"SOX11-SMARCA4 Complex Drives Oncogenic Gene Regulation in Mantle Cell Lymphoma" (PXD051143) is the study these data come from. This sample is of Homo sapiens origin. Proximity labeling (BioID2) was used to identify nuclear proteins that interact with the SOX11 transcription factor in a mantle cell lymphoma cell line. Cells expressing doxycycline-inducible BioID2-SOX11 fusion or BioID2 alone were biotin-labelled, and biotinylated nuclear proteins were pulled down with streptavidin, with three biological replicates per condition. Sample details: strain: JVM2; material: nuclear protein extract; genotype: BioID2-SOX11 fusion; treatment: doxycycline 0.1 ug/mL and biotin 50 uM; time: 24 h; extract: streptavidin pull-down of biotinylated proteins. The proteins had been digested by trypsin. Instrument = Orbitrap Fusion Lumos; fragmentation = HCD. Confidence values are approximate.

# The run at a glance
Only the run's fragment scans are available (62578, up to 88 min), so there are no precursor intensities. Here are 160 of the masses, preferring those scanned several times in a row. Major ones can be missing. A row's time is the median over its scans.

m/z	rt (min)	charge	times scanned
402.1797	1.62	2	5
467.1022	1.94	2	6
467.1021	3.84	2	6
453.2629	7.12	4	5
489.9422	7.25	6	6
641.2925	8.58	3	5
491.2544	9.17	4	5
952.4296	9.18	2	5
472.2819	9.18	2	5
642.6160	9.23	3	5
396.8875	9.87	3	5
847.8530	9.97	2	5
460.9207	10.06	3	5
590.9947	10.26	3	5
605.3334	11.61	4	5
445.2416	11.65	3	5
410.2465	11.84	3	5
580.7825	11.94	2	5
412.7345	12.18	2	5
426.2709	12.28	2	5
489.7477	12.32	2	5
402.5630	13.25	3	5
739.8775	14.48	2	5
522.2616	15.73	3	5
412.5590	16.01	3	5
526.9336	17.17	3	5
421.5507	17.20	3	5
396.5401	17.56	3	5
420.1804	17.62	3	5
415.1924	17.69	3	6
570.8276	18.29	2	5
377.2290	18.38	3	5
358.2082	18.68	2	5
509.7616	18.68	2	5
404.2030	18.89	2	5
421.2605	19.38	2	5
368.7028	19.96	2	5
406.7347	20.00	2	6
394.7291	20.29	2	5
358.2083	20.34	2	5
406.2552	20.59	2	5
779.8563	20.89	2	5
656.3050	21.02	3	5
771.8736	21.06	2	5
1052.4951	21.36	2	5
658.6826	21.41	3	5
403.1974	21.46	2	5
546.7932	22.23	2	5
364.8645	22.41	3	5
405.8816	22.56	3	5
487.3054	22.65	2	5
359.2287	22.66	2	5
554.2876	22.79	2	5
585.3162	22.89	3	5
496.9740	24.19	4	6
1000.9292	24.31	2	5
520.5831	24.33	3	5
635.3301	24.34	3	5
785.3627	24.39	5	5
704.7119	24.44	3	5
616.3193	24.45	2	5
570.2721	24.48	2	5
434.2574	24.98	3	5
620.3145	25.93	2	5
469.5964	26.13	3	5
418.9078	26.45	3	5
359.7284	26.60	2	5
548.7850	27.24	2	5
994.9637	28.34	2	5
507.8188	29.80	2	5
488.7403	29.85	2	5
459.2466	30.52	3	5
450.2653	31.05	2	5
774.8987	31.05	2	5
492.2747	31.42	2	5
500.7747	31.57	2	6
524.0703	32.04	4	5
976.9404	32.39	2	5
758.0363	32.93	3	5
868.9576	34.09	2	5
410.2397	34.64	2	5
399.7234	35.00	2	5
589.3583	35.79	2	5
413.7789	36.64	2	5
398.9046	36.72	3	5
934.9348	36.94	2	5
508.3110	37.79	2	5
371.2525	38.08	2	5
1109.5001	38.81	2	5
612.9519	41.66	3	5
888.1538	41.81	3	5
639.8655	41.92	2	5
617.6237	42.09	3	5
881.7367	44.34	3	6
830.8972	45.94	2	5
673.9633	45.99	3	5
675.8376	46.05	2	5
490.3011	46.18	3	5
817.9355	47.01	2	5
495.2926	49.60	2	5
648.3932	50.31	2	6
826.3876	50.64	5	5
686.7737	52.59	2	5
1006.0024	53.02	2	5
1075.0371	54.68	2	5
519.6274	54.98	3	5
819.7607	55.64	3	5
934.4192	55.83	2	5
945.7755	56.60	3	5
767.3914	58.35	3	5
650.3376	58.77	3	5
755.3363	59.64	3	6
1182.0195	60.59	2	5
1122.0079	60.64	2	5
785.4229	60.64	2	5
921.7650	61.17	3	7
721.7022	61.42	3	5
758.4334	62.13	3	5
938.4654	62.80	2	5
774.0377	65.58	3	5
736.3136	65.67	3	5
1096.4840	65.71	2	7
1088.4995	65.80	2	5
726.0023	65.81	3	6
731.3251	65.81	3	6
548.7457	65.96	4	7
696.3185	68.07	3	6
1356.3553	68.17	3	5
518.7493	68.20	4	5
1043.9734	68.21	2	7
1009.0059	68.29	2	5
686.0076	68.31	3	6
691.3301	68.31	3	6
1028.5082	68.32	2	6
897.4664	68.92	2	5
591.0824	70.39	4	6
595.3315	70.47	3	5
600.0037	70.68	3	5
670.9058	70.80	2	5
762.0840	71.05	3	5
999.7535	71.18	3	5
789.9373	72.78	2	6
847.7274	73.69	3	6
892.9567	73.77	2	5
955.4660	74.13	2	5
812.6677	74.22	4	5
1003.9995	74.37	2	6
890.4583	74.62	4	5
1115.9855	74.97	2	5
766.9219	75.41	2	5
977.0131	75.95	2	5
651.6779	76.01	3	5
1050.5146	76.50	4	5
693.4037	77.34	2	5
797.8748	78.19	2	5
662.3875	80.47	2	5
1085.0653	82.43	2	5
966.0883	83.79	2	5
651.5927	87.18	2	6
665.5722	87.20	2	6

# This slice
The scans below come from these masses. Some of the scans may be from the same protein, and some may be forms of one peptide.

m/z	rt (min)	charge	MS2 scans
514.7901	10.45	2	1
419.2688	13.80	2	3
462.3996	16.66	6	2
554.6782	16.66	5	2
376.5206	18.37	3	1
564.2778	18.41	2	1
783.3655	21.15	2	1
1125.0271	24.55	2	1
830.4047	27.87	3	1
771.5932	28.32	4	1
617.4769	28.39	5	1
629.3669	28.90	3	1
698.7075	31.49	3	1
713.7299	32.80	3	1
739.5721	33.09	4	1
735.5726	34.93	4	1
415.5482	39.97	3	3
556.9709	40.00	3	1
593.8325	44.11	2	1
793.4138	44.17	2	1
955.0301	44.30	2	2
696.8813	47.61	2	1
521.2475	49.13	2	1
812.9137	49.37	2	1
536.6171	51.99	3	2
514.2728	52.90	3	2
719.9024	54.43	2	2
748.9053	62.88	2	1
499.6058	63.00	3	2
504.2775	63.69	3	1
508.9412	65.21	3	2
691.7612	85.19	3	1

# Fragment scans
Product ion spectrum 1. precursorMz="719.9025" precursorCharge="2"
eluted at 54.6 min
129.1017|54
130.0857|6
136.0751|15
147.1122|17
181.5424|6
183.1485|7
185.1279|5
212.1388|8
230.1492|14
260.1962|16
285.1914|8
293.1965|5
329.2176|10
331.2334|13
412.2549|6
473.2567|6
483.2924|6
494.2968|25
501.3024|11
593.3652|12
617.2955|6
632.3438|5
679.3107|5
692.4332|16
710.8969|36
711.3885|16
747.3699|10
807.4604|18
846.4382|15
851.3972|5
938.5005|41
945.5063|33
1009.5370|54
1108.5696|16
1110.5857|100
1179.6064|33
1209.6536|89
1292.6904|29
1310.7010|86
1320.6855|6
Suggested sequence: KTVTAMDVVYALK
ID confidence: 99%
Protein: Histone H4 (H4C1, P62805)
Annotated peaks: {"y1-H2O": 129.1017, "y1-NH3": 130.0857, "imm. Y": 136.0751, "y1": 147.1122, "int. AL": 185.1279, "b2-H2O": 212.1388, "b2": 230.1492, "y2": 260.1962, "b3": 329.2176, "y3": 331.2334, "b4-H2O": 412.2549, "b9(2+)": 473.2567, "b5-H2O": 483.2924, "y4": 494.2968, "b5": 501.3024, "y5": 593.3652, "b6": 632.3438, "y6": 692.4332, "p-H2O(2+)": 710.8969, "p-NH3(2+)": 711.3885, "b7": 747.3699, "y7": 807.4604, "b8": 846.4382, "y8": 938.5005, "b9": 945.5063, "y9": 1009.5370, "b10": 1108.5696, "y10": 1110.5857, "b11": 1179.6064, "y11": 1209.6536, "b12": 1292.6904, "y12": 1310.7010}

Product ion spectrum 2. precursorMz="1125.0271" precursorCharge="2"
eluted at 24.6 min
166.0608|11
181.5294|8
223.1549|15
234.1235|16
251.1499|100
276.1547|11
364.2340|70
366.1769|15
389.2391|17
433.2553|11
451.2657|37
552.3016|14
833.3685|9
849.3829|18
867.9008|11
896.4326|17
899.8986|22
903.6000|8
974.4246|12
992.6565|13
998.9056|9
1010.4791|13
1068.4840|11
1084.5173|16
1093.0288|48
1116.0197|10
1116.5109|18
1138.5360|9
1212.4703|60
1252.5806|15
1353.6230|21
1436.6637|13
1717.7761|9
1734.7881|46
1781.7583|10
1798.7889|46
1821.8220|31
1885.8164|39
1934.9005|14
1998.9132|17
Suggested sequence: LHISPSNM[Oxidation]TNQNTNEYLEK
ID confidence: 99%
Protein: Histone deacetylase 1 (HDAC1, Q13547)
Annotated peaks: {"a2": 223.1549, "b2": 251.1499, "y2": 276.1547, "b3": 364.2340, "y3": 389.2391, "b4-H2O": 433.2553, "b4": 451.2657, "y4": 552.3016, "b15(2+)": 849.3829, "y15-CH4SO(2+)": 867.9008, "b8": 896.4326, "y15(2+)": 899.8986, "y8": 1010.4791, "y18(2+)": 1068.4840, "p-CH4SO(2+)": 1093.0288, "p-H2O(2+)": 1116.0197, "p-NH3(2+)": 1116.5109, "y9": 1138.5360, "y10": 1252.5806, "b12": 1353.6230, "b13-H2O": 1436.6637, "y15-CH4SO": 1734.7881, "y15-NH3": 1781.7583, "y15": 1798.7889, "y16-CH4SO": 1821.8220, "y16": 1885.8164, "y17-CH4SO": 1934.9005, "y17": 1998.9132}

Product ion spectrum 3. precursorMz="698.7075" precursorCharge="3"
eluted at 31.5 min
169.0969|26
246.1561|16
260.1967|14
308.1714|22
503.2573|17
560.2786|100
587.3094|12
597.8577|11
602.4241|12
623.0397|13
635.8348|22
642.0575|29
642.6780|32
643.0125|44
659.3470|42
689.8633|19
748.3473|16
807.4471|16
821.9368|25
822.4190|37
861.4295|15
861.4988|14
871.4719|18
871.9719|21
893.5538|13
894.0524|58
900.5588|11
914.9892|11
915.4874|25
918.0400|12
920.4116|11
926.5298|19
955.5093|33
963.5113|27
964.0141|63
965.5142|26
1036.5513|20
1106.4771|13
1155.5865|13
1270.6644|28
Suggested sequence: PAPSVSALTPHAGTGPVNPPAR
ID confidence: 90%
Protein: Vacuolar protein sorting-associated protein 72 homolog (VPS72, Q15906)
Annotated peaks: {"b2": 169.0969, "y2": 246.1561, "y12(2+)": 587.3094, "y13(2+)": 635.8348, "y20(3+)": 642.6780, "y20(3+) 13C": 643.0125, "y8": 807.4471, "y17(2+)": 821.9368, "y18(2+)": 871.4719, "y18(2+) 13C": 871.9719, "y19(2+)": 914.9892, "y20(2+)": 963.5113, "y10": 965.5142, "y11": 1036.5513, "y13": 1270.6644}

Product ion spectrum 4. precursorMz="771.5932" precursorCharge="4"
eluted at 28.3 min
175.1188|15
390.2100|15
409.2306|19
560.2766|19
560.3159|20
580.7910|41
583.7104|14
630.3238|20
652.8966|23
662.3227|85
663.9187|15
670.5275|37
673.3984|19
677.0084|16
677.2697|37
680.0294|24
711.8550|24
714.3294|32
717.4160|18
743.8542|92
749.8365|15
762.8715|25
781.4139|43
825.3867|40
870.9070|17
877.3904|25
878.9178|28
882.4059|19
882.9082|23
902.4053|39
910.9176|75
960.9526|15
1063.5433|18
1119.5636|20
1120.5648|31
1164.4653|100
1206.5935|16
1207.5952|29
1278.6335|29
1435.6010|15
Suggested sequence: KVC[Carbamidomethyl]YYYDGDVGNYYYGQGHPM[Oxidation]KPHR
ID confidence: 99%
Protein: Histone deacetylase 1 (HDAC1, Q13547)
Annotated peaks: {"y1": 175.1188, "y3": 409.2306, "y10(2+)": 580.7910, "y11-CH4SO(2+)": 630.3238, "y11(2+)": 662.3227, "y12-CH4SO(2+)": 711.8550, "b5": 714.3294, "y6-CH4SO": 717.4160, "y12(2+)": 743.8542, "y6": 781.4139, "y13(2+)": 825.3867, "b6": 877.3904, "y15-CH4SO(2+)": 878.9178, "y14(2+)": 882.4059, "y14(2+) 13C": 882.9082, "y15-NH3(2+)": 902.4053, "y15(2+)": 910.9176, "b9": 1164.4653}

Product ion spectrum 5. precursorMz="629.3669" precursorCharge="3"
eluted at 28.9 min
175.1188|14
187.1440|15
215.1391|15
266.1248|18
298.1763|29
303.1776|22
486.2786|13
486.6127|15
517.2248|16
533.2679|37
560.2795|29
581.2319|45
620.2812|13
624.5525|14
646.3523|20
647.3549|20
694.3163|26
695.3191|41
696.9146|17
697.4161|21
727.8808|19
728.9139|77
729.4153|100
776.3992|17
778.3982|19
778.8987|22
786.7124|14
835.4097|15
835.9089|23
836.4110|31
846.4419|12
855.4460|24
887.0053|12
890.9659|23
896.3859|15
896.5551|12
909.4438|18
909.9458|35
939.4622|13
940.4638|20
Suggested sequence: ITTIPM[Oxidation]TSKPNVIVVQK via the M+1 peak
ID confidence: 60%
Alternatives: something else (40%)
Protein: BRCA2-interacting transcriptional repressor EMSY (EMSY, Q7Z589), if the peptide is right
Annotated peaks: {"a2": 187.1440, "b2": 215.1391, "b3-H2O": 298.1763, "y13-CH4SO(2+)": 696.9146, "y13-CH4SO(2+) 13C": 697.4161, "y13(2+)": 728.9139, "y13(2+) 13C": 729.4153, "y8": 896.5551}

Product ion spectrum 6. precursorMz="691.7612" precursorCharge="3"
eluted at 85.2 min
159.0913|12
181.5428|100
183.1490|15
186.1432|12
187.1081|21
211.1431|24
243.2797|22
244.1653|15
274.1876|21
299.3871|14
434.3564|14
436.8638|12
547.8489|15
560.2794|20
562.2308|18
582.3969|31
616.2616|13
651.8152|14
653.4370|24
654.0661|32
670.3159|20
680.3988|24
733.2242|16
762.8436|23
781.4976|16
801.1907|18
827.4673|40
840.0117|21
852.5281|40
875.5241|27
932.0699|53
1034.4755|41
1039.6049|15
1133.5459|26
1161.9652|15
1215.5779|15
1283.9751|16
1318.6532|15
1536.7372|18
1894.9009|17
Suggested sequence: LPLATIVK[Carboxymethyl]DLVAQAPLKPK
ID confidence: 35%
Alternatives: something else (65%)
Protein: Metastasis-associated protein MTA2 (MTA2, O94776), if the peptide is right
Annotated peaks: {"a2": 183.1490, "b2": 211.1431, "y2": 244.1653, "y5": 582.3969, "y6": 653.4370, "y18(3+)": 654.0661, "y7": 781.4976, "y15(2+)": 840.0117, "y8": 852.5281, "y16(2+)": 875.5241, "y17(2+)": 932.0699}

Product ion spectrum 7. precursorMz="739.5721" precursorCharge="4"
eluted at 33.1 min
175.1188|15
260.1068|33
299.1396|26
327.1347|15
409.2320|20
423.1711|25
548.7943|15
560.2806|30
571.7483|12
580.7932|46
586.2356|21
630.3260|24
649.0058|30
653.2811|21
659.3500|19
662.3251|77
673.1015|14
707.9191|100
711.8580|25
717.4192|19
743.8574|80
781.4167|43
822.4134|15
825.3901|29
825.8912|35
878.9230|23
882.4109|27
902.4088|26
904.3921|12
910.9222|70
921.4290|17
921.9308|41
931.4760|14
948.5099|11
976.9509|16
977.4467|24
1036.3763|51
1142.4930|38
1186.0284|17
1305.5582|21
Against scan 4, this peptide measures about 128.08 Da lighter. Shared peaks include scan 4's y3, y6, y10(2+), y11(2+), y12(2+), y13(2+), y14(2+) and y15(2+). Shifted by that mass: scan 4's b5 to 586.2356 (b4 here), b9 to 1036.3763 (b8 here).
Suggested sequence: VC[Carbamidomethyl]YYYDGDVGNYYYGQGHPM[Oxidation]KPHR
ID confidence: 99%
Protein: Histone deacetylase 1 (HDAC1, Q13547)
Annotated peaks: {"y1": 175.1188, "b2": 260.1068, "int. YY-CO": 299.1396, "int. YY": 327.1347, "y3": 409.2320, "b3": 423.1711, "y10-CH4SO(2+)": 548.7943, "y10(2+)": 580.7932, "b4": 586.2356, "y11-CH4SO(2+)": 630.3260, "y11(2+)": 662.3251, "y12-CH4SO(2+)": 711.8580, "y6-CH4SO": 717.4192, "y12(2+)": 743.8574, "y6": 781.4167, "y13(2+)": 825.3901, "y13(2+) 13C": 825.8912, "y15-CH4SO(2+)": 878.9230, "y14(2+)": 882.4109, "y15-NH3(2+)": 902.4088, "y15(2+)": 910.9222, "b8": 1036.3763}

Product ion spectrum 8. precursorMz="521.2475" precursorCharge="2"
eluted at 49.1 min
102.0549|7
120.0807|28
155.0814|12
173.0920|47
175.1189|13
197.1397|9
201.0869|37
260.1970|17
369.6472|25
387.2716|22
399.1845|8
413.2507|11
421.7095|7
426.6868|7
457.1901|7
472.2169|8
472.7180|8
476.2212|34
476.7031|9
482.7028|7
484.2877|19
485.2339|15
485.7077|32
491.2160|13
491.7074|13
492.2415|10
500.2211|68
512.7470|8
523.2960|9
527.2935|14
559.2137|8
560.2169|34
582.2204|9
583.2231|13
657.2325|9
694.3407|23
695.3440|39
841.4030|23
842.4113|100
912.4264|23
Suggested sequence: AEFGDFDIK
ID confidence: 90%
Protein: PHD finger protein 6 (PHF6, Q8IWS0)
Annotated peaks: {"imm. E": 102.0549, "imm. F": 120.0807, "a2": 173.0920, "b2": 201.0869, "y2": 260.1970, "int. DFDI": 491.2160, "y6": 694.3407, "y7": 841.4030}

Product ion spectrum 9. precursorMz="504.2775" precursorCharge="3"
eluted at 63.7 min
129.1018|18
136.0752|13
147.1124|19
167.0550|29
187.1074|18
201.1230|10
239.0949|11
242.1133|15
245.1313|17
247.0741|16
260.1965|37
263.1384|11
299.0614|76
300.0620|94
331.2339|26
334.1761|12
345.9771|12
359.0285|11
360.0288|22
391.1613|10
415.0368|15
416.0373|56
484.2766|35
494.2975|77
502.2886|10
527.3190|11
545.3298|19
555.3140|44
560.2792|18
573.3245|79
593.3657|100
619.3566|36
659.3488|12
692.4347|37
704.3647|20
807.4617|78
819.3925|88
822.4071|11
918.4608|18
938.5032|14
Suggested sequence: no peptide assigned

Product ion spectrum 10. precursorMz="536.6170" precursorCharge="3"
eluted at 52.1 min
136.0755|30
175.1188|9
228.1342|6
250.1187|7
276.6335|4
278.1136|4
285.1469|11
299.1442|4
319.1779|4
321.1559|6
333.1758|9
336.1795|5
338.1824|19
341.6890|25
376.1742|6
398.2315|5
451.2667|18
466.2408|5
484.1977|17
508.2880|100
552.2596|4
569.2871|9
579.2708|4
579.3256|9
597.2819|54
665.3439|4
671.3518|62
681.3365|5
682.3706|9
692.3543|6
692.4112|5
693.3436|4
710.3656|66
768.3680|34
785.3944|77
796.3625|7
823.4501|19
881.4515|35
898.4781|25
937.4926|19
Suggested sequence: MTHNLLLNYGLYR
ID confidence: 99%
Protein: Histone deacetylase 1 (HDAC1, Q13547) (or a close relative)
Annotated peaks: {"imm. Y": 136.0755, "y1": 175.1188, "int. NL": 228.1342, "int. NY-CO": 250.1187, "int. NY": 278.1136, "b5(2+)": 299.1442, "y2-NH3": 321.1559, "y5(2+)": 336.1795, "y2": 338.1824, "y3": 451.2667, "int. THNL": 466.2408, "b4": 484.1977, "y4": 508.2880, "a5": 569.2871, "b5-H2O": 579.2708, "b5": 597.2819, "y5": 671.3518, "a6": 682.3706, "b6-H2O": 692.3543, "b6-NH3": 693.3436, "b6": 710.3656, "y6-NH3": 768.3680, "y6": 785.3944, "b7": 823.4501, "y7-NH3": 881.4515, "y7": 898.4781, "b8": 937.4926}

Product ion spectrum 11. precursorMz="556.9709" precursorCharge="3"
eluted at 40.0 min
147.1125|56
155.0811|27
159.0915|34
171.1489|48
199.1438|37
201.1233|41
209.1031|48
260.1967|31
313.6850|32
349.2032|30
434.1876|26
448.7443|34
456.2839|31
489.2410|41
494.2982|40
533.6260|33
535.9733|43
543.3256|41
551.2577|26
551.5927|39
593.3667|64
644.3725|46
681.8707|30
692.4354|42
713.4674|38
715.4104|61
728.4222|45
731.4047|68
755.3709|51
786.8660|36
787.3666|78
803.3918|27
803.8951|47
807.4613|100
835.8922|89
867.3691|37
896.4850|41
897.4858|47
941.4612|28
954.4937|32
Against scan 1, the neutral mass is about 230.10 Da heavier. Recurring here: that scan's y1, y2, y4, y5, y6 and y7.
Suggested sequence: RK[Carboxymethyl]TVTAM[Oxidation]DVVYALK
ID confidence: 70%
Alternatives: something else (30%)
Protein: Histone H4 (H4C1, P62805), if the peptide is right
Annotated peaks: {"y1": 147.1125, "y2": 260.1967, "b5-H2O(2+)": 313.6850, "b6-H2O(2+)": 349.2032, "b8(2+)": 489.2410, "y4": 494.2982, "b4": 543.3256, "y5": 593.3667, "b5": 644.3725, "y6": 692.4354, "b6": 715.4104, "y7": 807.4613, "y8": 954.4937}

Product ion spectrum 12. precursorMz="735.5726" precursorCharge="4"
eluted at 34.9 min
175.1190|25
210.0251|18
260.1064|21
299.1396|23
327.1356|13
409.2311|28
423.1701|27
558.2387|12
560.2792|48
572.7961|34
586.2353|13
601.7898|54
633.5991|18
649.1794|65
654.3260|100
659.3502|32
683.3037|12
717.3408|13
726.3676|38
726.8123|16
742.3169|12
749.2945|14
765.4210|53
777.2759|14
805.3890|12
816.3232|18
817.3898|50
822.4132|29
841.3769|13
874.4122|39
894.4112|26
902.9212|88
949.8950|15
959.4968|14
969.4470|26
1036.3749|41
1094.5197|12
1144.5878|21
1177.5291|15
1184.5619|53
Compared with scan 7, this peptide measures about 16.00 Da lighter. The peaks in common include scan 7's b2, b3, b4, b8, y1 and y3. Moved by the same mass, divided by the ion's charge: scan 7's y6 to 765.4210, y10(2+) to 572.7961, y11(2+) to 654.3260, y13(2+) to 817.3898, y14(2+) to 874.4122.
Suggested sequence: VC[Carbamidomethyl]YYYDGDVGNYYYGQGHPMKPHR
ID confidence: 99%
Protein: Histone deacetylase 1 (HDAC1, Q13547)
Annotated peaks: {"y1": 175.1190, "b2": 260.1064, "int. YY-CO": 299.1396, "int. YY": 327.1356, "y3": 409.2311, "b3": 423.1701, "a4": 558.2387, "y10(2+)": 572.7961, "b4": 586.2353, "y11(2+)": 654.3260, "b5": 749.2945, "y6": 765.4210, "y13(2+)": 817.3898, "y14(2+)": 874.4122, "y15-NH3(2+)": 894.4112, "y15(2+)": 902.9212, "y8": 959.4968, "b8": 1036.3749, "y10": 1144.5878, "y20(2+)": 1177.5291}

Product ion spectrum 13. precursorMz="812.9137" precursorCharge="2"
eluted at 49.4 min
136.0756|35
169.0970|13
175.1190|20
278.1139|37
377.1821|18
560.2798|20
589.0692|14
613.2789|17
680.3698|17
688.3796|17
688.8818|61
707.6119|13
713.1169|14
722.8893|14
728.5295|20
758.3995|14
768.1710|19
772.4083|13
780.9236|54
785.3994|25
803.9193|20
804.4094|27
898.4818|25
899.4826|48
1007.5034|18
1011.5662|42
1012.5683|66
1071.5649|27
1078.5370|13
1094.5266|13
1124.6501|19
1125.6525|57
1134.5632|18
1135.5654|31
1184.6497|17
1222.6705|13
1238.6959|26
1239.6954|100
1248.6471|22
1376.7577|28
Suggested sequence: M[Oxidation]THNLLLNYGLYR via the M+1 peak
ID confidence: 65%
Alternatives: M[Oxidation]THN[Deamidated]LLLNYGLYR (20%); something else (15%)
A deamidated peptide is hard to tell from a heavier isotope of the unmodified one.
Protein: Histone deacetylase 1 (HDAC1, Q13547) (or a close relative)
Annotated peaks (first sequence): {"imm. Y": 136.0756, "y1": 175.1190, "b5": 613.2789, "y11(2+)": 688.3796, "y11(2+) 13C": 688.8818, "y6": 785.3994, "y7": 898.4818, "y7 13C": 899.4826, "y8": 1011.5662, "y8 13C": 1012.5683, "y9": 1124.6501, "y9 13C": 1125.6525, "b11-CH4SO": 1222.6705, "y10": 1238.6959, "y10 13C": 1239.6954}

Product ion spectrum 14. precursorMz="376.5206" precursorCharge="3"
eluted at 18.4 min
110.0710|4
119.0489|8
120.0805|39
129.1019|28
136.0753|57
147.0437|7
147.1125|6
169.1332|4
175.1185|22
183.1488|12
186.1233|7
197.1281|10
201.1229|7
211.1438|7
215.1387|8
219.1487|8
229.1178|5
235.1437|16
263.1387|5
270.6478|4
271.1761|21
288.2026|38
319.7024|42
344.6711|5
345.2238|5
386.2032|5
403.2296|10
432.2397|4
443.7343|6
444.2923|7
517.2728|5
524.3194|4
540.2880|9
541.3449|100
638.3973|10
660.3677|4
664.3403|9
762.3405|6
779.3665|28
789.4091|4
Suggested sequence: YGKDFNDIR
ID confidence: 99%
Protein: Metastasis-associated protein MTA2 (MTA2, O94776) (or a close relative)
Annotated peaks: {"imm. F": 120.0805, "imm. Y": 136.0753, "y1": 175.1185, "int. GK": 186.1233, "int. DI-CO": 201.1229, "int. DI": 229.1178, "y2-NH3": 271.1761, "y2": 288.2026, "y3-NH3": 386.2032, "y3": 403.2296, "y4": 517.2728, "y5": 664.3403, "y6-NH3": 762.3405, "y6": 779.3665}
Likely also present: IPPVAVR (2+, m/z 376.24): b2 211.1438, y3 345.2238, y4 444.2923, y5 541.3449, y6 638.3973

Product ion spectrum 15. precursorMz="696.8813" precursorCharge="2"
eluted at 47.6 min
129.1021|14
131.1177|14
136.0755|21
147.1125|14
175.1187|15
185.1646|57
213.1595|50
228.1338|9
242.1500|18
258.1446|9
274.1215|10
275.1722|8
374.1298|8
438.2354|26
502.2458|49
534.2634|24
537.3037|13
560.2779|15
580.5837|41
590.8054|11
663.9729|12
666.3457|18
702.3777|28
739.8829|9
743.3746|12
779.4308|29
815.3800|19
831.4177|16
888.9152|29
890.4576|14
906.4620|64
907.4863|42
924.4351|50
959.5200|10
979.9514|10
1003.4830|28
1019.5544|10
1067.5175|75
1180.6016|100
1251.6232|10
Suggested sequence: VILC[Carbamidomethyl]QLEVYQK
ID confidence: 99%
Protein: BRCA1-A complex subunit RAP80 (UIMC1, Q96RL1)
Annotated peaks: {"y1-H2O": 129.1021, "imm. Y": 136.0755, "y1": 147.1125, "a2": 185.1646, "b2": 213.1595, "int. QL": 242.1500, "y2-NH3": 258.1446, "int. LC[Carbamidomethyl]": 274.1215, "y2": 275.1722, "y3": 438.2354, "y8(2+)": 534.2634, "y4": 537.3037, "y9(2+)": 590.8054, "y5": 666.3457, "y6": 779.4308, "y7-NH3": 890.4576, "y7": 907.4863, "y8": 1067.5175, "y9": 1180.6016}

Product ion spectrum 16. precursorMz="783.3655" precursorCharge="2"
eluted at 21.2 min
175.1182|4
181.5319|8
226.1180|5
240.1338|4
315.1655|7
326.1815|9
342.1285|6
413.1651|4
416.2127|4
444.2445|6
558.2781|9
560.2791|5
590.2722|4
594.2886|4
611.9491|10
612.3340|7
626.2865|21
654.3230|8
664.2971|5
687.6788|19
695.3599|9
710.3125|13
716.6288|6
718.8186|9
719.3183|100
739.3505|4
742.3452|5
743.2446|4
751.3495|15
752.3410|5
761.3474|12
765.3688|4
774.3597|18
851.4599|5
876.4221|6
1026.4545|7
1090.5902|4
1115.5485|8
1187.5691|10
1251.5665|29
Suggested sequence: NSLPQYQATM[Oxidation]PDGK
ID confidence: 90%
Protein: Zinc finger MYM-type protein 2 (ZMYM2, Q9UBW7)
Annotated peaks: {"b3": 315.1655, "y4": 416.2127, "y11-CH4SO(2+)": 594.2886, "y11(2+)": 626.2865, "y6": 664.2971, "p-H2O(2+)": 774.3597, "y9": 1026.4545, "y11-CH4SO": 1187.5691, "y11": 1251.5665}

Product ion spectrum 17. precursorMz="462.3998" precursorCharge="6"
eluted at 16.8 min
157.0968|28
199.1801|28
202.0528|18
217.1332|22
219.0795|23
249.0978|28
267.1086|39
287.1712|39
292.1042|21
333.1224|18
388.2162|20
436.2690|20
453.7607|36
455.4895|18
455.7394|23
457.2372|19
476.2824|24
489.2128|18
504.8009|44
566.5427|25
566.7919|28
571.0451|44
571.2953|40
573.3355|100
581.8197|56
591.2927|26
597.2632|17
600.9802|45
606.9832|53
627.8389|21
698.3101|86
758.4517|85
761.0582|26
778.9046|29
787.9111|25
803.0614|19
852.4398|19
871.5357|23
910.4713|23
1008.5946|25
Suggested sequence: GVAM[Oxidation]NPVEHPFGGGNH[Oxidation]QHIGKPSTIR
ID confidence: 30%
Alternatives: something else (70%)
Protein: Large ribosomal subunit protein uL2 (RPL8, P62917), if the peptide is right
Annotated peaks: {"b2": 157.0968, "int. AM[Oxidation]": 219.0795, "int. EH-H2O": 249.0978, "int. EH": 267.1086, "y5(2+)": 287.1712, "int. AM[Oxidation]N": 333.1224, "y8(2+)": 436.2690, "y4": 476.2824, "b5": 489.2128, "y9(2+)": 504.8009, "y5": 573.3355, "y17(3+)": 606.9832, "y7": 758.4517, "y21(3+)": 761.0582, "y15-H2O(2+)": 778.9046, "y15(2+)": 787.9111, "y16-H2O(2+)": 852.4398, "y8": 871.5357, "y9": 1008.5946}

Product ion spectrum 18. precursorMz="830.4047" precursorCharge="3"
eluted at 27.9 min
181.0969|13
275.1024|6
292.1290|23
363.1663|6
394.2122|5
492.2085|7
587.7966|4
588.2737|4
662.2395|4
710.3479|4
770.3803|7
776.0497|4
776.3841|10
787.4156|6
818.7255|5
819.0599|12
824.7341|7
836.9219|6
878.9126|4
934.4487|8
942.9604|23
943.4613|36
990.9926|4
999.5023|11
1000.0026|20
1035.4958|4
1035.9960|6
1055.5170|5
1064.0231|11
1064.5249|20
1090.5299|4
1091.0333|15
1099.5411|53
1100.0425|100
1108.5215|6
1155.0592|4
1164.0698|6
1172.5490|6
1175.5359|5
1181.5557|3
Suggested sequence: YQAEIPDRLVEGESDNRNQQK
ID confidence: 90%
Protein: Metastasis-associated protein MTA2 (MTA2, O94776)
Annotated peaks: {"b2-NH3": 275.1024, "b2": 292.1290, "b3": 363.1663, "y6(2+)": 394.2122, "b4": 492.2085, "y10(2+)": 588.2737, "y20(3+)": 776.0497, "y20(3+) 13C": 776.3841, "y6": 787.4156, "p-NH3(3+)": 824.7341, "y14(2+)": 836.9219, "y16-NH3(2+)": 934.4487, "y16(2+)": 942.9604, "y16(2+) 13C": 943.4613, "y17-NH3(2+)": 990.9926, "y17(2+)": 999.5023, "y17(2+) 13C": 1000.0026, "y18-NH3(2+)": 1055.5170, "y18(2+)": 1064.0231, "y18(2+) 13C": 1064.5249, "y19-H2O(2+)": 1090.5299, "y19-NH3(2+)": 1091.0333, "y19(2+)": 1099.5411, "y19(2+) 13C": 1100.0425, "y20-NH3(2+)": 1155.0592, "y10": 1175.5359}

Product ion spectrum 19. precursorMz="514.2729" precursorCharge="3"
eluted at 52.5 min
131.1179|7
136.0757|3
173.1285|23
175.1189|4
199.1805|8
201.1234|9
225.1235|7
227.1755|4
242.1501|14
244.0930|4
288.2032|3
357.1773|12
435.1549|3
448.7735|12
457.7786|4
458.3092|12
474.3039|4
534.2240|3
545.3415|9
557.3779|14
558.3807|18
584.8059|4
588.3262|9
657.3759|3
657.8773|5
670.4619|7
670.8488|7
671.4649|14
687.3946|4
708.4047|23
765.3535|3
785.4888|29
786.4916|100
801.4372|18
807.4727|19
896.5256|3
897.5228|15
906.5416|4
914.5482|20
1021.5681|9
Suggested sequence: TVTAM[Oxidation]DVVYALK[Carboxymethyl]R
ID confidence: 75%
Alternatives: something else (25%)
Protein: Histone H4 (H4C1, P62805), if the peptide is right
Annotated peaks: {"imm. Y": 136.0757, "a2": 173.1285, "y1": 175.1189, "b2": 201.1234, "int. TAM[Oxidation]D": 435.1549, "y3": 474.3039, "y4": 545.3415, "y9(2+)": 584.8059, "y11(2+)": 670.8488, "y5": 708.4047, "y6": 807.4727, "y7": 906.5416, "y8": 1021.5681}

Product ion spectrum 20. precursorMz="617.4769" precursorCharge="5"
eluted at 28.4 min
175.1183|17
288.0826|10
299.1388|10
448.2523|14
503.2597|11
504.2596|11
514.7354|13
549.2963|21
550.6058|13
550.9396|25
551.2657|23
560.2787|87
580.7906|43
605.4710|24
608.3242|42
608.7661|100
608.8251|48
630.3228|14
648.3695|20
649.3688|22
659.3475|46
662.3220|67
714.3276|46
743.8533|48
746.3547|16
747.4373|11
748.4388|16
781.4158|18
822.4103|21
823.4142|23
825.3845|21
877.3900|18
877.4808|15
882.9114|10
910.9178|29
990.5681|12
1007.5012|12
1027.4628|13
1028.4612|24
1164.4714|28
Same neutral mass as scan 4, in a different charge state and at about the same time. Recurring here: that scan's b9, y1, y6, y10(2+), y11(2+), y12(2+), y13(2+) and y15(2+).
Suggested sequence: KVC[Carbamidomethyl]YYYDGDVGNYYYGQGHPM[Oxidation]KPHR
ID confidence: 90%
Protein: Histone deacetylase 1 (HDAC1, Q13547)
Annotated peaks: {"y1": 175.1183, "int. DGD": 288.0826, "b4": 551.2657, "y10(2+)": 580.7906, "y11-CH4SO(2+)": 630.3228, "y11(2+)": 662.3220, "b5": 714.3276, "y12(2+)": 743.8533, "y6": 781.4158, "y13(2+)": 825.3845, "b6": 877.3900, "y15(2+)": 910.9178, "p(3+)": 1028.4612, "b9": 1164.4714}

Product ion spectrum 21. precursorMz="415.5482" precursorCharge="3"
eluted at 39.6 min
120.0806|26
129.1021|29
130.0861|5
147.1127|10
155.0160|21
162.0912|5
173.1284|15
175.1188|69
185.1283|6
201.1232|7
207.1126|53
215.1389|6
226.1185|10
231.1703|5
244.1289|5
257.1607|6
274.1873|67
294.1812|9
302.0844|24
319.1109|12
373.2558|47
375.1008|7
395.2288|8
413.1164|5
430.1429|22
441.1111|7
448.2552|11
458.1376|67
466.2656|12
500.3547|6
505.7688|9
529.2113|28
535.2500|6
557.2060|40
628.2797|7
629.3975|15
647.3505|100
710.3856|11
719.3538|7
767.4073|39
Suggested sequence: SFDKGPFATFK
ID confidence: 99%
Protein: WD repeat-containing protein 82 (WDR82, Q6UXN9)
Annotated peaks: {"imm. F": 120.0806, "y1-H2O": 129.1021, "y1-NH3": 130.0861, "y1": 147.1127, "a2": 207.1126, "y2": 294.1812, "y3": 395.2288, "y8(2+)": 448.2552, "y4": 466.2656, "y9(2+)": 505.7688, "b5": 535.2500, "y6": 710.3856, "y7": 767.4073}

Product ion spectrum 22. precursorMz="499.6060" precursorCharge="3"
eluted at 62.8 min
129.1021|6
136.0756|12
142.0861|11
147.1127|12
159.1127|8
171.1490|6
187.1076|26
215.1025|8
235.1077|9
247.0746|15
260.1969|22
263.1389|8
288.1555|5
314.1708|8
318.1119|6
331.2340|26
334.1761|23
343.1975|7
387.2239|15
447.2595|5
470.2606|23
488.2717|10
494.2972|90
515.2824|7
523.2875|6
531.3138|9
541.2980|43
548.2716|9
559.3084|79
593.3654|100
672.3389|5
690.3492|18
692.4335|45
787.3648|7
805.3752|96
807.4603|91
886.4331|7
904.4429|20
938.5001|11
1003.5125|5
Relative to scan 1, this peptide measures about 58.01 Da heavier. Shared peaks include that scan's y1, y2, y3, y4, y5, y6, y7 and y8. Shifted by that mass: scan 1's b2 to 288.1555, b3 to 387.2239, b5 to 559.3084, b6 to 690.3492, b7 to 805.3752.
Suggested sequence: K[Carboxymethyl]TVTAMDVVYALK
ID confidence: 75%
Alternatives: something else (25%)
Protein: Histone H4 (H4C1, P62805), if the peptide is right
Annotated peaks: {"y1-H2O": 129.1021, "imm. Y": 136.0756, "y1": 147.1127, "a1": 159.1127, "int. DV-CO": 187.1076, "int. DV": 215.1025, "int. YA": 235.1077, "int. MD": 247.0746, "y2": 260.1969, "int. VY": 263.1389, "b2": 288.1555, "int. DVV": 314.1708, "int. AMD": 318.1119, "y3": 331.2340, "int. VYA": 334.1761, "b3": 387.2239, "int. VYAL": 447.2595, "b4-H2O": 470.2606, "b4": 488.2717, "y4": 494.2972, "a5": 531.3138, "b5-H2O": 541.2980, "b5": 559.3084, "y5": 593.3654, "b6-H2O": 672.3389, "b6": 690.3492, "y6": 692.4335, "b7-H2O": 787.3648, "b7": 805.3752, "y7": 807.4603, "b8-H2O": 886.4331, "b8": 904.4429, "y8": 938.5001, "b9": 1003.5125}

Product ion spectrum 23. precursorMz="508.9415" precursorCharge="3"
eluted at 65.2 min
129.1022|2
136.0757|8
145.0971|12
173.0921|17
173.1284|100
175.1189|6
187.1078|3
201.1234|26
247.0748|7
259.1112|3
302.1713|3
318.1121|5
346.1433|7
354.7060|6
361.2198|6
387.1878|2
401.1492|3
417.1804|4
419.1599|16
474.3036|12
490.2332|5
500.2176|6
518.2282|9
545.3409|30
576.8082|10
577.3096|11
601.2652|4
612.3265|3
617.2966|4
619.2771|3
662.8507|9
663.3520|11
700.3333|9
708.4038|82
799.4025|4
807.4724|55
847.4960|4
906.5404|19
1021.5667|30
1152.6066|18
Suggested sequence: TVTAMDVVYALK[Carboxymethyl]R
ID confidence: 75%
Alternatives: something else (25%)
Protein: Histone H4 (H4C1, P62805), if the peptide is right
Annotated peaks: {"imm. Y": 136.0757, "int. TA-CO": 145.0971, "int. TA": 173.0921, "a2": 173.1284, "y1": 175.1189, "b2": 201.1234, "int. MD": 247.0748, "b3": 302.1713, "int. AMD": 318.1121, "int. MDV": 346.1433, "y5(2+)": 354.7060, "y2": 361.2198, "int. AMDV": 417.1804, "int. TAMD": 419.1599, "y3": 474.3036, "y4": 545.3409, "y9(2+)": 576.8082, "y9(2+) 13C": 577.3096, "b6-H2O": 601.2652, "y10(2+)": 612.3265, "b6": 619.2771, "y11(2+)": 662.8507, "y11(2+) 13C": 663.3520, "b7-H2O": 700.3333, "y5": 708.4038, "b8-H2O": 799.4025, "y6": 807.4724, "y7": 906.5404, "y8": 1021.5667, "y9": 1152.6066}

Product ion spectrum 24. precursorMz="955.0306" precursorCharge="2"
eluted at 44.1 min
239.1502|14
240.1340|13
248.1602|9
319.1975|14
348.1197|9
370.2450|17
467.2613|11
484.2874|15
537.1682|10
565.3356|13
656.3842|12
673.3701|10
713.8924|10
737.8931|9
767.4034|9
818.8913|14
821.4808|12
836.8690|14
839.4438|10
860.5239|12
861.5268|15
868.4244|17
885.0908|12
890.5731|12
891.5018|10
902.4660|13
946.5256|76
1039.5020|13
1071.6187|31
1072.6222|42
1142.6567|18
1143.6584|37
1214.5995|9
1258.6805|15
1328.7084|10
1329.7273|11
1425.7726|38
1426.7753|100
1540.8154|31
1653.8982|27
Suggested sequence: QKLNPADAPNPVVFVATK
ID confidence: 99%
Protein: Metastasis-associated protein MTA2 (MTA2, O94776)
Annotated peaks: {"b2-H2O": 239.1502, "b2-NH3": 240.1340, "y2": 248.1602, "y3": 319.1975, "b3": 370.2450, "b4-NH3": 467.2613, "b4": 484.2874, "y5": 565.3356, "b14-NH3(2+)": 737.8931, "b7": 767.4034, "y8": 860.5239, "p-NH3(2+)": 946.5256, "y10": 1071.6187, "y11": 1142.6567, "y13": 1328.7084, "y14": 1425.7726}

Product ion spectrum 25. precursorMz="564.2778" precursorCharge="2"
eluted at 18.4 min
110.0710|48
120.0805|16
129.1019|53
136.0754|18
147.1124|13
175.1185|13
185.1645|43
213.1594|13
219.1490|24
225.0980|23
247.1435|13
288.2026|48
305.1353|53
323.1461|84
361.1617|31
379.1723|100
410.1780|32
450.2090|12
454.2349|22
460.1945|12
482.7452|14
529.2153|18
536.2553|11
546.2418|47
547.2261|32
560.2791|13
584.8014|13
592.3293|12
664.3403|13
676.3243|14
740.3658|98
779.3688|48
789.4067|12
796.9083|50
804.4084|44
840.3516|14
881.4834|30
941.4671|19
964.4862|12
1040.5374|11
The same neutral mass as scan 14, at another charge and at about the same time. The peaks in common include that scan's y1, y2, y5 and y6.
Suggested sequence: YGKDFNDIR
ID confidence: 99%
Protein: Metastasis-associated protein MTA2 (MTA2, O94776) (or a close relative)
Annotated peaks: {"imm. F": 120.0805, "imm. Y": 136.0754, "y1": 175.1185, "y2": 288.2026, "y7(2+)": 454.2349, "y8(2+)": 482.7452, "y5": 664.3403, "y6": 779.3688, "b7": 840.3516, "y8": 964.4862}

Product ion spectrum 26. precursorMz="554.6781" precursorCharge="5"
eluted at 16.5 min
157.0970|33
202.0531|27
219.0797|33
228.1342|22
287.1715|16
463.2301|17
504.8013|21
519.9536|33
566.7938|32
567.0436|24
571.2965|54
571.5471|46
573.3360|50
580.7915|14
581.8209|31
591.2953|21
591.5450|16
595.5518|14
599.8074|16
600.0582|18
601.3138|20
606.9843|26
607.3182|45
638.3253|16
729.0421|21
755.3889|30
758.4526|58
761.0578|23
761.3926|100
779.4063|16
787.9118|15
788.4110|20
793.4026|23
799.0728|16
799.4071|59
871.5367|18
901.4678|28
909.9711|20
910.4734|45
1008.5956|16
Suggested sequence: GVAM[Oxidation]NPVEHPFGGGNH[Oxidation]QHIGKPSTIR
ID confidence: 30%
Alternatives: something else (70%)
Protein: Large ribosomal subunit protein uL2 (RPL8, P62917), if the peptide is right
Annotated peaks: {"b2": 157.0970, "b3": 228.1342, "y5(2+)": 287.1715, "int. PVEH": 463.2301, "y9(2+)": 504.8013, "y5": 573.3360, "y17(3+)": 606.9843, "y17(3+) 13C": 607.3182, "y7": 758.4526, "y21(3+)": 761.0578, "y15(2+)": 787.9118, "y15(2+) 13C": 788.4110, "y22(3+)": 799.0728, "y8": 871.5367, "y17(2+)": 909.9711, "y9": 1008.5956}

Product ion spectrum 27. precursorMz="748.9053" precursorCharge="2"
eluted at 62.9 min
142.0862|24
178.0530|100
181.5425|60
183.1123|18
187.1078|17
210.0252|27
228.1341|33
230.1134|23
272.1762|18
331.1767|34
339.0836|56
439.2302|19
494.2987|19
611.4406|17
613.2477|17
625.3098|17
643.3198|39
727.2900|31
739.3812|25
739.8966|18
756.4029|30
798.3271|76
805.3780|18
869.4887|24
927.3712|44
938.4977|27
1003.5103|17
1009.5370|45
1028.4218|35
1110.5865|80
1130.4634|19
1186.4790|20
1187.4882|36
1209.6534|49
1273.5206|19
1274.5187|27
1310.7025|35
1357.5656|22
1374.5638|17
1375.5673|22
Compared with scan 1, the neutral mass is about 58.01 Da heavier. The peaks in common include scan 1's y4, y8, y9, y10, y11 and y12. Shifted by that mass: scan 1's b7 to 805.3780, b9 to 1003.5103.
Suggested sequence: K[Carboxymethyl]TVTAMDVVYALK
ID confidence: 75%
Alternatives: something else (25%)
Protein: Histone H4 (H4C1, P62805), if the peptide is right
Annotated peaks: {"y4": 494.2987, "p-H2O(2+)": 739.8966, "b7": 805.3780, "y8": 938.4977, "b9": 1003.5103, "y9": 1009.5370, "y10": 1110.5865, "y11": 1209.6534, "y12": 1310.7025}

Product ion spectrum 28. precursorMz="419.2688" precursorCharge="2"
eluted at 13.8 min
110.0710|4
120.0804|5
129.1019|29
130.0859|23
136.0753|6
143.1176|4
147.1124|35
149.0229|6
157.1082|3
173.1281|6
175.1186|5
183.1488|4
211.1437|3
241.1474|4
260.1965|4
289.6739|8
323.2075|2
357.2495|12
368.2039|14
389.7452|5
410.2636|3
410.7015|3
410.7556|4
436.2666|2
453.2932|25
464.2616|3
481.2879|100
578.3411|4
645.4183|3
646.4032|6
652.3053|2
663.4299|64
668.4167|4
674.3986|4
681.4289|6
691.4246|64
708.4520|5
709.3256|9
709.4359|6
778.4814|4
Suggested sequence: RPNLPLK
ID confidence: 99%
Protein: Metastasis-associated protein MTA2 (MTA2, O94776)
Annotated peaks: {"y1-H2O": 129.1019, "y1-NH3": 130.0859, "y1": 147.1124, "int. LP-CO": 183.1488, "int. LP": 211.1437, "b4(2+)": 241.1474, "y2": 260.1965, "b5(2+)": 289.6739, "y3": 357.2495, "b3": 368.2039, "p-H2O(2+)": 410.2636, "p-NH3(2+)": 410.7556, "a4": 453.2932, "b4-NH3": 464.2616, "b4": 481.2879, "b5": 578.3411, "a6": 663.4299, "b6-NH3": 674.3986, "y6": 681.4289, "b6": 691.4246}

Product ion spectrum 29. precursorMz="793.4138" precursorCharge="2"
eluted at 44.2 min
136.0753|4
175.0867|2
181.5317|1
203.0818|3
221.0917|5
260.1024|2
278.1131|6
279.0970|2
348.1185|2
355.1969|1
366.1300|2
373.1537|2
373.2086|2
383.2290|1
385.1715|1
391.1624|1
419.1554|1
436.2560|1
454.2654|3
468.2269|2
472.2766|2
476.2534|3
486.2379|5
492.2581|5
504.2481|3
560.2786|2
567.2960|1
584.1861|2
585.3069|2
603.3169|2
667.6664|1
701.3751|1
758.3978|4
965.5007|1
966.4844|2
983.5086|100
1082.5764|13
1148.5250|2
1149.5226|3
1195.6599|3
Suggested sequence: AMSTLVPQGGPVLC[Carbamidomethyl]R
ID confidence: 90%
Protein: Metastasis-associated protein MTA2 (MTA2, O94776)
Annotated peaks: {"b2": 203.0818, "b4-H2O": 373.1537, "b4": 391.1624, "a5": 476.2534, "b5-H2O": 486.2379, "y9(2+)": 492.2581, "b5": 504.2481, "b6-H2O": 585.3069, "b6": 603.3169, "y6": 701.3751, "y7": 758.3978, "y9-NH3": 966.4844, "y9": 983.5086, "y10": 1082.5764, "y11": 1195.6599}

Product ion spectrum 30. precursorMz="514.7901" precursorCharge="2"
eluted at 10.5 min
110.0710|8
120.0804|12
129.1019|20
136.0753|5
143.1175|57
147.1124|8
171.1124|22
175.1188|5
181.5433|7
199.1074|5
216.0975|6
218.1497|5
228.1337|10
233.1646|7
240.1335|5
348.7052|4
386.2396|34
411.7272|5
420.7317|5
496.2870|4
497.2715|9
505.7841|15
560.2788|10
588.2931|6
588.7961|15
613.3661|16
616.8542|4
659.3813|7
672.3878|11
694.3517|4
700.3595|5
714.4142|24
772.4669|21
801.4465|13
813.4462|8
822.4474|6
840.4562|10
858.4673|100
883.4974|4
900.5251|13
Suggested sequence: GIGSTVQPAAK
ID confidence: 99%
Protein: BRCA2-interacting transcriptional repressor EMSY (EMSY, Q7Z589)
Annotated peaks: {"y1-H2O": 129.1019, "a2": 143.1175, "y1": 147.1124, "b2": 171.1124, "y2": 218.1497, "b3": 228.1337, "int. PAA": 240.1335, "y7-H2O(2+)": 348.7052, "y4": 386.2396, "y9-H2O(2+)": 420.7317, "b6-H2O": 497.2715, "p-H2O(2+)": 505.7841, "y6": 613.3661, "y7": 714.4142, "y8": 801.4465, "y9-H2O": 840.4562, "y9": 858.4673}

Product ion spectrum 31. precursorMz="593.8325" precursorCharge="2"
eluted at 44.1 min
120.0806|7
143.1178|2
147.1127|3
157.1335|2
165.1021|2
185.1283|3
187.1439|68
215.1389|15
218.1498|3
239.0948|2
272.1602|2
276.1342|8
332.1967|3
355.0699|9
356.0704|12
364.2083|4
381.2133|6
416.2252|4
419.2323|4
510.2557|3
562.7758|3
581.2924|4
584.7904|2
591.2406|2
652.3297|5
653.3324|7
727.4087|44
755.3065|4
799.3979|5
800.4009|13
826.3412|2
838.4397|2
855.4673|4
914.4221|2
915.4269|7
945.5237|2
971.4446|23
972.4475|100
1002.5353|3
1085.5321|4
Suggested sequence: ALFQPLTPGSR
ID confidence: 90%
Protein: Protein TASOR (TASOR, Q9UK61)
Annotated peaks: {"imm. F": 120.0806, "a2": 157.1335, "b2": 185.1283, "b3": 332.1967, "y7(2+)": 364.2083, "y4": 416.2252, "y8-H2O(2+)": 419.2323, "y7": 727.4087, "y8-NH3": 838.4397, "y8": 855.4673, "y9": 1002.5353}

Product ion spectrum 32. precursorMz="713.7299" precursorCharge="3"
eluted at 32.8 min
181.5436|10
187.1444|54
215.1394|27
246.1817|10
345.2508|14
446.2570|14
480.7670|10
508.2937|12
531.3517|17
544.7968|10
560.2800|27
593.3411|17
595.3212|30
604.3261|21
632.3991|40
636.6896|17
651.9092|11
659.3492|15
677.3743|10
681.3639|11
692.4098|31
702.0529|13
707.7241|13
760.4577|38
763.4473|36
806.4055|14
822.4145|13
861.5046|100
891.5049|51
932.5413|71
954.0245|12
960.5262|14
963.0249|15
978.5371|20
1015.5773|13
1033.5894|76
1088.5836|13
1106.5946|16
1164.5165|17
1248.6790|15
Suggested sequence: TLLQHVAQSQTATQTSVVVK
ID confidence: 99%
Protein: BRCA2-interacting transcriptional repressor EMSY (EMSY, Q7Z589)
Annotated peaks: {"a2": 187.1444, "b2": 215.1394, "y2": 246.1817, "y3": 345.2508, "b8(2+)": 446.2570, "b9-H2O(2+)": 480.7670, "y10-H2O(2+)": 508.2937, "y5": 531.3517, "b10-H2O(2+)": 544.7968, "b5": 593.3411, "b11-H2O(2+)": 595.3212, "b11(2+)": 604.3261, "y6": 632.3991, "b13-H2O(2+)": 681.3639, "b6": 692.4098, "p-H2O(3+)": 707.7241, "y7": 760.4577, "b7": 763.4473, "y8": 861.5046, "b8": 891.5049, "y9": 932.5413, "y18-H2O(2+)": 954.0245, "b9-H2O": 960.5262, "y18(2+)": 963.0249, "b9": 978.5371, "y10-H2O": 1015.5773, "y10": 1033.5894, "b10-H2O": 1088.5836, "b10": 1106.5946, "y12": 1248.6790}

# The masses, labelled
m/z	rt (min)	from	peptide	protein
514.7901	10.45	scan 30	GIGSTVQPAAK	EMSY
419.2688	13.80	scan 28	RPNLPLK	MTA2
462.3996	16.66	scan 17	GVAM[Oxidation]NPVEHPFGGGNH[Oxidation]QHIGKPSTIR (only a guess)	RPL8, if the peptide is right
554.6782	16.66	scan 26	GVAM[Oxidation]NPVEHPFGGGNH[Oxidation]QHIGKPSTIR (only a guess)	RPL8, if the peptide is right
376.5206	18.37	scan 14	YGKDFNDIR	MTA2 (or a close relative)
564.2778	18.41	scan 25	YGKDFNDIR	MTA2 (or a close relative)
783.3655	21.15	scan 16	NSLPQYQATM[Oxidation]PDGK	ZMYM2
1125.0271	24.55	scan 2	LHISPSNM[Oxidation]TNQNTNEYLEK	HDAC1
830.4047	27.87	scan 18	YQAEIPDRLVEGESDNRNQQK	MTA2
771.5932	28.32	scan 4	KVC[Carbamidomethyl]YYYDGDVGNYYYGQGHPM[Oxidation]KPHR	HDAC1
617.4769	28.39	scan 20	KVC[Carbamidomethyl]YYYDGDVGNYYYGQGHPM[Oxidation]KPHR	HDAC1
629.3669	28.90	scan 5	ITTIPM[Oxidation]TSKPNVIVVQK via the M+1 peak (uncertain)	EMSY, if the peptide is right
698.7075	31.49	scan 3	PAPSVSALTPHAGTGPVNPPAR	VPS72
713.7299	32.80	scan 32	TLLQHVAQSQTATQTSVVVK	EMSY
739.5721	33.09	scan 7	VC[Carbamidomethyl]YYYDGDVGNYYYGQGHPM[Oxidation]KPHR	HDAC1
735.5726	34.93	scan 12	VC[Carbamidomethyl]YYYDGDVGNYYYGQGHPMKPHR	HDAC1
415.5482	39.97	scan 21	SFDKGPFATFK	WDR82
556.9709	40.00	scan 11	RK[Carboxymethyl]TVTAM[Oxidation]DVVYALK (uncertain)	H4C1, if the peptide is right
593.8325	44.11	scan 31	ALFQPLTPGSR	TASOR
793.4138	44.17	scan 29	AMSTLVPQGGPVLC[Carbamidomethyl]R	MTA2
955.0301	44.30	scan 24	QKLNPADAPNPVVFVATK	MTA2
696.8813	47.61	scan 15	VILC[Carbamidomethyl]QLEVYQK	UIMC1
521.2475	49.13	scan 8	AEFGDFDIK	PHF6
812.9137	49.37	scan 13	M[Oxidation]THNLLLNYGLYR via the M+1 peak (uncertain)	HDAC1 (or a close relative)
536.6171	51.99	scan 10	MTHNLLLNYGLYR	HDAC1 (or a close relative)
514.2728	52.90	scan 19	TVTAM[Oxidation]DVVYALK[Carboxymethyl]R (uncertain)	H4C1, if the peptide is right
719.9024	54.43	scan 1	KTVTAMDVVYALK	H4C1
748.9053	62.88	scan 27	K[Carboxymethyl]TVTAMDVVYALK (uncertain)	H4C1, if the peptide is right
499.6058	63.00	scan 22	K[Carboxymethyl]TVTAMDVVYALK (uncertain)	H4C1, if the peptide is right
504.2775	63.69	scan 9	unlabelled	-
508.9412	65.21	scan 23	TVTAMDVVYALK[Carboxymethyl]R (uncertain)	H4C1, if the peptide is right
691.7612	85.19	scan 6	LPLATIVK[Carboxymethyl]DLVAQAPLKPK (only a guess)	MTA2, if the peptide is right

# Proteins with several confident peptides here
- Scans 2, 4, 7, 10, 12, 13 and 20: 4 peptides of Histone deacetylase 1 (HDAC1, Q13547). These scans cover residues 10-34, 37-49 and 343-361 of its 482 residues. 1 of the peptides could also come from a close relative.
- Scans 14, 18, 24, 25, 28 and 29: 5 peptides of Metastasis-associated protein MTA2 (MTA2, O94776). These scans cover residues 153-173, 248-262, 283-291, 594-611 and 631-637 of its 668 residues. 1 of the peptides could also come from a close relative. Scan 6 may belong here too.
- Scans 30 and 32: 2 peptides of BRCA2-interacting transcriptional repressor EMSY (EMSY, Q7Z589). These scans cover residues 640-650 and 868-887 of its 1322 residues. Scan 5 may belong here too.